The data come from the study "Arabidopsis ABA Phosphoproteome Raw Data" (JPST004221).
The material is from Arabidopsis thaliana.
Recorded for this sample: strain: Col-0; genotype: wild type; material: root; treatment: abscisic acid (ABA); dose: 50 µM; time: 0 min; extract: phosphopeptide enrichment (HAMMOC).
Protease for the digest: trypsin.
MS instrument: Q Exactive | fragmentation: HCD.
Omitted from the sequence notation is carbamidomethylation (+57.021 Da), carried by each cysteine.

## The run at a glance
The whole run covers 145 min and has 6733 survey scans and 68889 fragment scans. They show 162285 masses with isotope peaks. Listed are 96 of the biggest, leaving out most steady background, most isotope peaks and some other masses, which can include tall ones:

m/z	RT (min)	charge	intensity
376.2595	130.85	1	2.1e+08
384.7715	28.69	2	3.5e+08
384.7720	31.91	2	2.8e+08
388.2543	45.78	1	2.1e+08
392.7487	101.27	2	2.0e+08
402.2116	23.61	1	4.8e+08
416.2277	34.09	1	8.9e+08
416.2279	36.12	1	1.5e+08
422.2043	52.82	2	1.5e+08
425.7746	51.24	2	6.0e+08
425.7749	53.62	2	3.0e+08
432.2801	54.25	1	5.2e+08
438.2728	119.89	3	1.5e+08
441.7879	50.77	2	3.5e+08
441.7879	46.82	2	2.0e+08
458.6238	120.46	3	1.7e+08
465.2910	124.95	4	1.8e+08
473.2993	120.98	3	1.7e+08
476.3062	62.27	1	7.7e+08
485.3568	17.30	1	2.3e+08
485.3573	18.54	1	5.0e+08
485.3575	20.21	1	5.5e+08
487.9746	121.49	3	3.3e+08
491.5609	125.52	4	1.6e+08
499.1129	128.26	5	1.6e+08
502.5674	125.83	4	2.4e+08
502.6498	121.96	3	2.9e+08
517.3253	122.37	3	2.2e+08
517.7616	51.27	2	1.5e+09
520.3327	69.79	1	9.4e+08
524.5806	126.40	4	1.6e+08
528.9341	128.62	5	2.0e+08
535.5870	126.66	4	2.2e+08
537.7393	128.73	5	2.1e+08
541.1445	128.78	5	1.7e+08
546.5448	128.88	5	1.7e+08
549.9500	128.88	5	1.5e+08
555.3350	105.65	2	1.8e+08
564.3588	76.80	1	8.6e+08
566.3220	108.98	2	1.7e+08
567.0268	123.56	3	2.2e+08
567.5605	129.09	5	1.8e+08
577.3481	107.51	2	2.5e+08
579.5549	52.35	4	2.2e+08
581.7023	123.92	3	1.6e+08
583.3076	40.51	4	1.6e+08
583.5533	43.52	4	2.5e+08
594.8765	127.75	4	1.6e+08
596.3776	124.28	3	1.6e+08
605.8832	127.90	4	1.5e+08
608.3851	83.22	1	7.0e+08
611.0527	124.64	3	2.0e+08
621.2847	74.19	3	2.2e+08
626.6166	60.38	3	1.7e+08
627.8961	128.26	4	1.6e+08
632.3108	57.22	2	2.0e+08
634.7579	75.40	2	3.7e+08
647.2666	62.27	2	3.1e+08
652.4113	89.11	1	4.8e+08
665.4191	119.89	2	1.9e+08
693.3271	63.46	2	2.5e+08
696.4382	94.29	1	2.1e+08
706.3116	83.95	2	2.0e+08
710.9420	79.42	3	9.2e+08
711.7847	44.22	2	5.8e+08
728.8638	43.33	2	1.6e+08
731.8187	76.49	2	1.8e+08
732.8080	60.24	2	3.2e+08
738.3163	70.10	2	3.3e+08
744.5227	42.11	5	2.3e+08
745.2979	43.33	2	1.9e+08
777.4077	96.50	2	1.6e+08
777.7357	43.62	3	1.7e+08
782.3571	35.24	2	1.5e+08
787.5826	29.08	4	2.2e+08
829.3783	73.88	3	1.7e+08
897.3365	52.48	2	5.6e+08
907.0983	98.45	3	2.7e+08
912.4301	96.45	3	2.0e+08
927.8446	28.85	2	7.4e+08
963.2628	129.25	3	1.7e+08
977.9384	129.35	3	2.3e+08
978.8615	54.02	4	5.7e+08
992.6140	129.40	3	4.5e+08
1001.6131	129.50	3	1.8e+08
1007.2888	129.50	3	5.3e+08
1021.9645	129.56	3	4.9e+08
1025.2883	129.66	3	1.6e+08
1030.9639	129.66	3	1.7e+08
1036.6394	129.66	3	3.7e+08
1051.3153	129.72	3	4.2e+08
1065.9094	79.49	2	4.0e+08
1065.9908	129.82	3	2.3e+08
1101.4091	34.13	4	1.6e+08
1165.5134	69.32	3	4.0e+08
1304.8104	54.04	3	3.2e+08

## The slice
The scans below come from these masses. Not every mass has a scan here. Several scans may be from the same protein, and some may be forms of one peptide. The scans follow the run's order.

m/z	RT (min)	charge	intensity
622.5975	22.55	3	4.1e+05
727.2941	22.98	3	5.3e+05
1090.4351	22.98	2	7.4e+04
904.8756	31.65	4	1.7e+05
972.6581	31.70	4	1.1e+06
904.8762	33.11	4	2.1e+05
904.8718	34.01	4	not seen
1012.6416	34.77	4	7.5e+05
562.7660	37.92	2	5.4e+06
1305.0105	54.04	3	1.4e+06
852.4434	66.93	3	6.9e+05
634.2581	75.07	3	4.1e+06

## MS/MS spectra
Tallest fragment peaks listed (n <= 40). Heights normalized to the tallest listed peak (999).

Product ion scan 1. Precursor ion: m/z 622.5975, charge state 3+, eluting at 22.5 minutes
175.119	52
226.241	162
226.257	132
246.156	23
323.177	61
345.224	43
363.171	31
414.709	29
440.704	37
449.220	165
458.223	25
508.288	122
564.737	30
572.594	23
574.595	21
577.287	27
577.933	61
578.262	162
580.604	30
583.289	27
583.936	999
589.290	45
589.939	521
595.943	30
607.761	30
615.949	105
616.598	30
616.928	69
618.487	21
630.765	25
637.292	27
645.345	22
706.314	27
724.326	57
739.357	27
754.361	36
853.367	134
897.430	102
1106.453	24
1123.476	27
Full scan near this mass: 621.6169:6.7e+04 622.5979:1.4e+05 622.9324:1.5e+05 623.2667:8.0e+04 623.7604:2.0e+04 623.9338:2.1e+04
Fragment annotation: {"175.119": "y(1)", "246.156": "y(2)", "323.177": "y(5)^2+", "345.224": "y(3)", "414.709": "y(7)-98^2+", "458.223": "y(8)-98^2+", "508.288": "y(4)", "589.939": "precursor-98^3+", "616.598": "precursor-18^3+", "616.928": "precursor-17^3+", "630.765": "b(11)-98^2+", "637.292": "b(5)", "645.345": "y(5)", "706.314": "b(6)-18", "724.326": "b(6)", "853.367": "b(7)"}
Sequence: YRDTTSESS[Phospho]NHYVAR, probability 0.85; YRDTTSES[Phospho]SNHYVAR, probability 0.15
Positional isomers that this scan does not fully resolve.
Source protein: Probable 2-oxoacid dependent dioxygenase (GSL-OH, Q9SKK4)

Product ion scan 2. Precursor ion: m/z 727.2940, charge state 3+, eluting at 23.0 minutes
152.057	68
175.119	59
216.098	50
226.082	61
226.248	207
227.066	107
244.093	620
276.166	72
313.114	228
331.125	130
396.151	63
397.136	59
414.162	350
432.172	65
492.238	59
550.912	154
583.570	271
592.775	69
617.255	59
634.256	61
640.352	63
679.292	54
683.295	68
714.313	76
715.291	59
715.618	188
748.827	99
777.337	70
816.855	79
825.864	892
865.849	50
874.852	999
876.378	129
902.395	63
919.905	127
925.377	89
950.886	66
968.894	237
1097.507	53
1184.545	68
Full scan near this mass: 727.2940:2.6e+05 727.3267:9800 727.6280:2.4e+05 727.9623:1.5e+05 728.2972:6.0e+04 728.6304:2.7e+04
Fragment annotation: {"175.119": "y(1)", "216.098": "a(2)", "226.082": "b(2)-18", "227.066": "b(2)-17", "244.093": "b(2)", "276.166": "y(2)", "313.114": "b(3)-18", "331.125": "b(3)", "414.162": "b(4)-18", "432.172": "b(4)", "492.238": "y(10)^2+", "592.775": "y(13)^2+", "617.255": "y(20)^3+", "640.352": "y(5)", "714.313": "y(16)^2+", "748.827": "y(17)-98^2+", "777.337": "y(18)-98^2+", "825.864": "y(19)-98^2+", "865.849": "y(19)-18^2+", "874.852": "y(19)^2+", "919.905": "y(21)-98^2+", "925.377": "y(20)^2+", "968.894": "y(21)^2+", "1097.507": "y(12)", "1184.545": "y(13)"}
Sequence: DQSTPGS[Phospho]GGESGGGGGGDNHITR, probability 0.99
Source protein: AT-hook motif nuclear-localized protein 22 (AHL22, O22130)

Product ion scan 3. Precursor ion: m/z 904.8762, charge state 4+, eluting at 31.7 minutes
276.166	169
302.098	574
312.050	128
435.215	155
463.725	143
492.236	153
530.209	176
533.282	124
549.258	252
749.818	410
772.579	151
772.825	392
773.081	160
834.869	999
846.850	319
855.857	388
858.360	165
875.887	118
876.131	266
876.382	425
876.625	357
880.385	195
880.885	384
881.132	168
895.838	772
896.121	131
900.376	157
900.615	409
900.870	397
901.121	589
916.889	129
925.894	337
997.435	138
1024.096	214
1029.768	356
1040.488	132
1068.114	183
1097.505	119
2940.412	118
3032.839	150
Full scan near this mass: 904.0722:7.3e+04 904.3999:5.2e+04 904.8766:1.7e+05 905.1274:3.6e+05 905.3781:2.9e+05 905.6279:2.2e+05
Compared with scan 2, the neutral mass is about 1436.62 Da heavier. Recurring here: that scan's y(2), y(10)^2+ and y(12).
Fragment annotation: {"276.166": "y(2)", "302.098": "b(3)", "435.215": "y(8)^2+", "463.725": "y(9)^2+", "492.236": "y(10)^2+", "530.209": "b(5)", "549.258": "y(12)^2+", "834.869": "y(19)^2+", "858.360": "y(35)^4+", "876.382": "y(20)-98^2+", "880.385": "precursor-98^4+", "900.376": "precursor-18^4+", "900.615": "precursor-17^4+", "900.870": "precursor-17^4+ 13C", "901.121": "precursor-17^4+ 13C2", "925.894": "b(18)-98^2+", "1029.768": "y(32)^3+", "1040.488": "y(11)", "1068.114": "y(33)^3+", "1097.505": "y(12)"}
Sequence: DADIDPNEHSSAGKDQST[Phospho]PGSGGESGGGGGGDNHITR, probability 0.60; DADIDPNEHS[Phospho]SAGKDQSTPGSGGESGGGGGGDNHITR, probability 0.15; DADIDPNEHSS[Phospho]AGKDQSTPGSGGESGGGGGGDNHITR, probability 0.10; DADIDPNEHSSAGKDQS[Phospho]TPGSGGESGGGGGGDNHITR, probability 0.05
Positional isomers that this scan does not fully resolve.
Source protein: AT-hook motif nuclear-localized protein 22 (AHL22, O22130)

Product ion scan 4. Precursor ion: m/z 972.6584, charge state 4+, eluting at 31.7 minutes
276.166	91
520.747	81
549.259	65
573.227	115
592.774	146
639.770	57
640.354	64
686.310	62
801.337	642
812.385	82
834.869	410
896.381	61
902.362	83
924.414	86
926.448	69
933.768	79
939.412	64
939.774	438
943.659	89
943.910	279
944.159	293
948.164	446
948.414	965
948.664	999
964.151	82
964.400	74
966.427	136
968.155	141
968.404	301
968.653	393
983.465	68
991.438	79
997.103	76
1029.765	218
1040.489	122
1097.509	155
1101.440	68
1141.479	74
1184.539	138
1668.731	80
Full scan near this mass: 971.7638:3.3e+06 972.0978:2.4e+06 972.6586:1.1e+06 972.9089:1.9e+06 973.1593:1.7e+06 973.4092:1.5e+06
Fragment annotation: {"276.166": "y(2)", "520.747": "y(11)^2+", "549.259": "y(12)^2+", "573.227": "b(5)", "592.774": "y(13)^2+", "639.770": "b(11)^2+", "640.354": "y(5)", "686.310": "b(6)", "801.337": "b(7)", "834.869": "y(19)^2+", "926.448": "y(9)", "948.164": "precursor-98^4+", "948.414": "precursor-98^4+ 13C", "948.664": "precursor-98^4+ 13C2", "968.155": "precursor-18^4+", "968.404": "precursor-17^4+", "968.653": "precursor-17^4+ 13C", "983.465": "y(10)", "1029.765": "y(32)^3+", "1040.489": "y(11)", "1097.509": "y(12)", "1101.440": "b(20)-18^2+", "1141.479": "b(10)", "1184.539": "y(13)", "1668.731": "y(19)"}
Sequence: DRDADIDPNEHSSAGKDQST[Phospho]PGSGGESGGGGGGDNHITR, probability 0.30; DRDADIDPNEHSS[Phospho]AGKDQSTPGSGGESGGGGGGDNHITR, probability 0.20; DRDADIDPNEHS[Phospho]SAGKDQSTPGSGGESGGGGGGDNHITR, probability 0.20; DRDADIDPNEHSSAGKDQS[Phospho]TPGSGGESGGGGGGDNHITR, probability 0.15
Positional isomers that this scan does not fully resolve.
Source protein: AT-hook motif nuclear-localized protein 22 (AHL22, O22130)

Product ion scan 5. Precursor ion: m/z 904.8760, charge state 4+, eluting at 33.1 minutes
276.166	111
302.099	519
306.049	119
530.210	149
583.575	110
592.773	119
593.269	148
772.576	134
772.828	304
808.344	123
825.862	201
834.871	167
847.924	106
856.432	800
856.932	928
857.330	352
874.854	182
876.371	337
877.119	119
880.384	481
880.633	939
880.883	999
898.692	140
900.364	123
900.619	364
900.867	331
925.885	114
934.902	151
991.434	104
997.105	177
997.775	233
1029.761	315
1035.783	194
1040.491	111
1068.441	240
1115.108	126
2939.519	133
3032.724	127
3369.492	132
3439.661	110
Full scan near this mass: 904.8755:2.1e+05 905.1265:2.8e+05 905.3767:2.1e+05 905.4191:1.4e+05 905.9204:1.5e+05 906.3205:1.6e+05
Fragment annotation: {"276.166": "y(2)", "302.099": "b(3)", "530.210": "b(5)", "583.575": "y(19)^3+", "592.773": "y(13)^2+", "593.269": "y(13)^2+ 13C", "825.862": "y(19)-98^2+", "874.854": "y(19)^2+", "876.371": "y(20)-98^2+", "880.384": "precursor-98^4+", "880.633": "precursor-98^4+ 13C", "880.883": "precursor-98^4+ 13C2", "900.364": "precursor-18^4+", "900.619": "precursor-17^4+", "900.867": "precursor-17^4+ 13C", "925.885": "b(18)-18^2+", "934.902": "b(18)^2+", "1029.761": "y(32)^3+", "1040.491": "y(11)"}
Sequence: DADIDPNEHSSAGKDQSTPGS[Phospho]GGESGGGGGGDNHITR, probability 0.50; DADIDPNEHSSAGKDQSTPGSGGES[Phospho]GGGGGGDNHITR, probability 0.05
Positional isomers that this scan does not fully resolve.
Source protein: AT-hook motif nuclear-localized protein 22 (AHL22, O22130), if the peptide is right

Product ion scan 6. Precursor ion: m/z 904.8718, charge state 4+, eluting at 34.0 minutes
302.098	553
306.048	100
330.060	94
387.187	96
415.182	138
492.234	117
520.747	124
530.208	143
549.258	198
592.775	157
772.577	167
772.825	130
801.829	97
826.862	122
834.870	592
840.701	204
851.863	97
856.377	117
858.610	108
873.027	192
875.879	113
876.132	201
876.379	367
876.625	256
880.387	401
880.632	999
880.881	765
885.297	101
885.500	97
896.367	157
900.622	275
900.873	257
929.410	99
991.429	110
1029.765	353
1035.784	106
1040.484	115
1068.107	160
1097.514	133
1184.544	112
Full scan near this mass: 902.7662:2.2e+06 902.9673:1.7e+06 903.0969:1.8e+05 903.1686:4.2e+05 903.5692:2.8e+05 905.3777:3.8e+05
Fragment annotation: {"302.098": "b(3)", "387.187": "a(4)", "415.182": "b(4)", "492.234": "y(10)^2+", "520.747": "y(11)^2+", "530.208": "b(5)", "549.258": "y(12)^2+", "592.775": "y(13)^2+", "834.870": "y(19)^2+", "880.387": "precursor-98^4+", "880.632": "precursor-98^4+ 13C", "880.881": "precursor-98^4+ 13C2", "900.622": "precursor-17^4+", "900.873": "precursor-17^4+ 13C", "1029.765": "y(32)^3+", "1040.484": "y(11)", "1068.107": "y(33)^3+", "1097.514": "y(12)", "1184.544": "y(13)"}
Sequence: DADIDPNEHSSAGKDQST[Phospho]PGSGGESGGGGGGDNHITR, probability 0.40; DADIDPNEHS[Phospho]SAGKDQSTPGSGGESGGGGGGDNHITR, probability 0.15; DADIDPNEHSS[Phospho]AGKDQSTPGSGGESGGGGGGDNHITR, probability 0.15; DADIDPNEHSSAGKDQS[Phospho]TPGSGGESGGGGGGDNHITR, probability 0.15
Positional isomers that this scan does not fully resolve.
Source protein: AT-hook motif nuclear-localized protein 22 (AHL22, O22130)

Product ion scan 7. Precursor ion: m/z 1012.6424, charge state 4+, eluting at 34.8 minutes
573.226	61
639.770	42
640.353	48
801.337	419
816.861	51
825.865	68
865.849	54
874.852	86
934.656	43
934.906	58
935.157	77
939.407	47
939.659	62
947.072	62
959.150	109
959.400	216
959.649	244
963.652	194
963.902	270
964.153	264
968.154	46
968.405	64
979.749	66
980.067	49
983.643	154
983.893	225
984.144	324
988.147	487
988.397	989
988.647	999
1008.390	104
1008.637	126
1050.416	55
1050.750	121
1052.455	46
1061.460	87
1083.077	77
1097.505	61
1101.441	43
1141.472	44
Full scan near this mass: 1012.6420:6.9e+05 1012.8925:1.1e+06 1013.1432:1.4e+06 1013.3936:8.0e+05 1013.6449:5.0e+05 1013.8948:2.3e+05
Fragment annotation: {"573.226": "b(5)", "639.770": "b(11)^2+", "640.353": "y(5)", "801.337": "b(7)", "825.865": "y(19)-98^2+", "865.849": "y(19)-18^2+", "874.852": "y(19)^2+", "988.147": "precursor-98^4+", "988.397": "precursor-98^4+ 13C", "988.647": "precursor-98^4+ 13C2", "1008.390": "precursor-17^4+", "1008.637": "precursor-17^4+ 13C", "1083.077": "y(32)^3+", "1097.505": "y(12)", "1101.441": "b(20)-98^2+", "1141.472": "b(10)"}
Sequence: DRDADIDPNEHSS[Phospho]AGKDQST[Phospho]PGSGGES[Phospho]GGGGGGDNHITR, probability 0.05; DRDADIDPNEHS[Phospho]SAGKDQST[Phospho]PGSGGES[Phospho]GGGGGGDNHITR, probability 0.05; DRDADIDPNEHS[Phospho]S[Phospho]AGKDQSTPGSGGES[Phospho]GGGGGGDNHITR, probability 0.05; DRDADIDPNEHSS[Phospho]AGKDQST[Phospho]PGS[Phospho]GGESGGGGGGDNHITR, probability 0.05
Positional isomers that this scan does not fully resolve.
Source protein: AT-hook motif nuclear-localized protein 22 (AHL22, O22130), if the peptide is right

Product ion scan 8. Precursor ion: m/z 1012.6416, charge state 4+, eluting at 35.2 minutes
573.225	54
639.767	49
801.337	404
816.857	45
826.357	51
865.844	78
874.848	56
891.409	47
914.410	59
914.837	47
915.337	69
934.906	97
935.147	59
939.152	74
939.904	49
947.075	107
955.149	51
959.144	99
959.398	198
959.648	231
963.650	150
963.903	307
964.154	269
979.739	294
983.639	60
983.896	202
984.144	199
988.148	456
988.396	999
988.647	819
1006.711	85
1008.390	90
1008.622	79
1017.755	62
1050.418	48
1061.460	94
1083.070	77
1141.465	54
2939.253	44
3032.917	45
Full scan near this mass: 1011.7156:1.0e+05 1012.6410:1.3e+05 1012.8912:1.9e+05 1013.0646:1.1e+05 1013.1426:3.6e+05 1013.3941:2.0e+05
Fragment annotation: no assignments
Sequence: no reliable match

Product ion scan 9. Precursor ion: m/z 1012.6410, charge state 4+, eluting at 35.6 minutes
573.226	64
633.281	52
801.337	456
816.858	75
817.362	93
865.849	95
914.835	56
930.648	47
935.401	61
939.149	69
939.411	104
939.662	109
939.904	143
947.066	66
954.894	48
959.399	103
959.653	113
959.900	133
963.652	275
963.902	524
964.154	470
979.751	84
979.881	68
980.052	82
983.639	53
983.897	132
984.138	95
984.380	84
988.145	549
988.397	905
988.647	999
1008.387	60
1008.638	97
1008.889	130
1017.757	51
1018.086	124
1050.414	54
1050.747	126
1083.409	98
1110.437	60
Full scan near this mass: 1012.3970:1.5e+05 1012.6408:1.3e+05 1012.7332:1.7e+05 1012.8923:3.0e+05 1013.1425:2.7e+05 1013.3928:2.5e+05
Fragment annotation: {"573.226": "b(5)", "801.337": "b(7)", "865.849": "y(19)-98^2+", "914.835": "y(19)^2+", "988.145": "precursor-98^4+", "988.397": "y(9)-18", "1008.387": "precursor-17^4+", "1008.638": "precursor-17^4+ 13C", "1008.889": "precursor-17^4+ 13C2", "1110.437": "b(20)^2+"}
Sequence: DRDADIDPNEHS[Phospho]SAGKDQSTPGSGGES[Phospho]GGGGGGDNHIT[Phospho]R, probability 0.05; DRDADIDPNEHSS[Phospho]AGKDQSTPGSGGES[Phospho]GGGGGGDNHIT[Phospho]R, probability 0.05; DRDADIDPNEHS[Phospho]SAGKDQSTPGS[Phospho]GGESGGGGGGDNHIT[Phospho]R, probability 0.05; DRDADIDPNEHSS[Phospho]AGKDQSTPGS[Phospho]GGESGGGGGGDNHIT[Phospho]R, probability 0.05
Positional isomers that this scan does not fully resolve.
Source protein: AT-hook motif nuclear-localized protein 22 (AHL22, O22130), if the peptide is right

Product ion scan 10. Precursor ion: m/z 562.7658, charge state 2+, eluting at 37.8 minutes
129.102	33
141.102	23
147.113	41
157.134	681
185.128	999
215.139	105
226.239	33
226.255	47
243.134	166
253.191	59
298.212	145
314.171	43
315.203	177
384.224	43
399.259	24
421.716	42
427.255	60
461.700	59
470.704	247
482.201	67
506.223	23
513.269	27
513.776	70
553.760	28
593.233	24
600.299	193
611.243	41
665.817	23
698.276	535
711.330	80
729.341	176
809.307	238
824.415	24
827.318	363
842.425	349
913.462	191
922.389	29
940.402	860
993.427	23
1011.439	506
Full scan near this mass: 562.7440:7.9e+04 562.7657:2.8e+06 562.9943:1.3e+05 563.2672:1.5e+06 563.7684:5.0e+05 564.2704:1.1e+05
Fragment annotation: {"129.102": "y(1)-18", "147.113": "y(1)", "157.134": "a(2)", "185.128": "b(2)", "215.139": "internal-LE-28", "243.134": "internal-LE", "298.212": "b(3)", "314.171": "internal-ALE", "315.203": "y(3)", "384.224": "y(4)-98", "399.259": "a(4)", "421.716": "y(8)-98^2+", "427.255": "b(4)", "461.700": "y(8)-18^2+", "470.704": "y(8)^2+", "482.201": "y(4)", "506.223": "y(9)^2+", "513.269": "y(5)-98", "513.776": "precursor-98^2+", "553.760": "precursor-18^2+", "593.233": "y(5)-18", "600.299": "y(6)-98", "611.243": "y(5)", "698.276": "y(6)", "729.341": "y(7)-98", "809.307": "y(7)-18", "827.318": "y(7)", "842.425": "y(8)-98", "913.462": "y(9)-98", "922.389": "y(8)-18", "940.402": "y(8)", "993.427": "y(9)-18", "1011.439": "y(9)"}
Sequence: IALESES[Phospho]PAK, probability 0.99
Source protein: Uncharacterized protein At3g61260 (At3g61260, Q9M2D8)

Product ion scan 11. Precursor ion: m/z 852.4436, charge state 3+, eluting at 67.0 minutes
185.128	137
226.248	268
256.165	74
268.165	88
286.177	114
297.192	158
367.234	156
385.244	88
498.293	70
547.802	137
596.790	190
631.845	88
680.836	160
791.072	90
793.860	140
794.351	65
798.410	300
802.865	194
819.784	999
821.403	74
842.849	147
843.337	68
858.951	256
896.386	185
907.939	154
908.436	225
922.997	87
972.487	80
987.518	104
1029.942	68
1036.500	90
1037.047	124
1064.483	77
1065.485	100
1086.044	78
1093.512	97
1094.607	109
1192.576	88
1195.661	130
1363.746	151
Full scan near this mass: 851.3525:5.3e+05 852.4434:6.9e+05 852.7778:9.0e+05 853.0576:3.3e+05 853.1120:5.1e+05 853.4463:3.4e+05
Fragment annotation: {"185.128": "b(2)", "268.165": "b(3)-18", "286.177": "b(3)", "297.192": "internal-PAK", "367.234": "b(4)-18", "385.244": "b(4)", "547.802": "y(11)-98^2+", "596.790": "y(11)^2+", "631.845": "y(13)-98^2+", "680.836": "y(13)^2+", "791.072": "y(22)^3+", "798.410": "y(8)-98", "819.784": "precursor-98^3+", "858.951": "y(17)-98^2+", "896.386": "y(8)", "907.939": "y(17)^2+", "908.436": "y(17)^2+ 13C", "922.997": "y(18)-98^2+", "987.518": "y(19)-98^2+", "1036.500": "y(19)^2+", "1037.047": "y(20)-98^2+", "1086.044": "y(20)^2+", "1192.576": "y(11)", "1195.661": "b(11)", "1363.746": "b(13)"}
Sequence: ALTVVEKPVEEPAPAKPASAS[Phospho]LDR, probability 0.45; ALTVVEKPVEEPAPAKPAS[Phospho]ASLDR, probability 0.45
Positional isomers that this scan does not fully resolve.
Source protein: Uncharacterized protein At3g61260 (At3g61260, Q9M2D8)

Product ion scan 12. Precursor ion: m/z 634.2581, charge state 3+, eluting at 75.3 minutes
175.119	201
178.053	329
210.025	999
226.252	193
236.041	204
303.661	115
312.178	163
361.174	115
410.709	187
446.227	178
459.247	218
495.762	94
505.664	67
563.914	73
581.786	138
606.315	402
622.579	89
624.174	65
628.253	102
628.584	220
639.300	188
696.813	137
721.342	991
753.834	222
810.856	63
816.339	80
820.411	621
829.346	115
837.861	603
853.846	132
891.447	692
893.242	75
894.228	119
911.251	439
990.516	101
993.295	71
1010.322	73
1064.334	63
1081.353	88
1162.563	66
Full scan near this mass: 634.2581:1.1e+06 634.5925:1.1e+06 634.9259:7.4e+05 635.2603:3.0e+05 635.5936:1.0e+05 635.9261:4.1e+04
Fragment annotation: no assignments
Sequence: none found

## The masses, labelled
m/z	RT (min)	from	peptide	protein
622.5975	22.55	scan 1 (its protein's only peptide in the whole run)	YRDTTSESS[Phospho]NHYVAR (site uncertain)	GSL-OH (rests on one peptide)
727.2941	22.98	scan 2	DQSTPGS[Phospho]GGESGGGGGGDNHITR	AHL22
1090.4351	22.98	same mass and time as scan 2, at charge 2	DQSTPGS[Phospho]GGESGGGGGGDNHITR	AHL22
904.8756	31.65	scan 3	DADIDPNEHSSAGKDQST[Phospho]PGSGGESGGGGGGDNHITR (site uncertain)	AHL22
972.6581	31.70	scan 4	DRDADIDPNEHSSAGKDQST[Phospho]PGSGGESGGGGGGDNHITR (site uncertain)	AHL22
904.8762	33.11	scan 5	DADIDPNEHSSAGKDQSTPGS[Phospho]GGESGGGGGGDNHITR (only a guess)	AHL22, if the peptide is right
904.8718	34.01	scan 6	DADIDPNEHSSAGKDQST[Phospho]PGSGGESGGGGGGDNHITR (site uncertain)	AHL22
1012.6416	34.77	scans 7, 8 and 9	DRDADIDPNEHSS[Phospho]AGKDQST[Phospho]PGSGGES[Phospho]GGGGGGDNHITR (only a guess)	AHL22, if the peptide is right
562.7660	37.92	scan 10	IALESES[Phospho]PAK	At3g61260
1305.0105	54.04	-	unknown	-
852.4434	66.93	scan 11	ALTVVEKPVEEPAPAKPASAS[Phospho]LDR (site uncertain)	At3g61260
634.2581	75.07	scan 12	unknown	-

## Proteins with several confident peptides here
- Scans 2, 3, 4 and 6: 3 peptides of AT-hook motif nuclear-localized protein 22 (AHL22, O22130). These scans cover residues 51-89 of its 317 residues. Scans 5, 7 and 9 may belong here too.
- Scans 10 and 11: 2 peptides of Uncharacterized protein At3g61260 (At3g61260, Q9M2D8). These scans cover residues 7-16 and 68-91 of its 212 residues.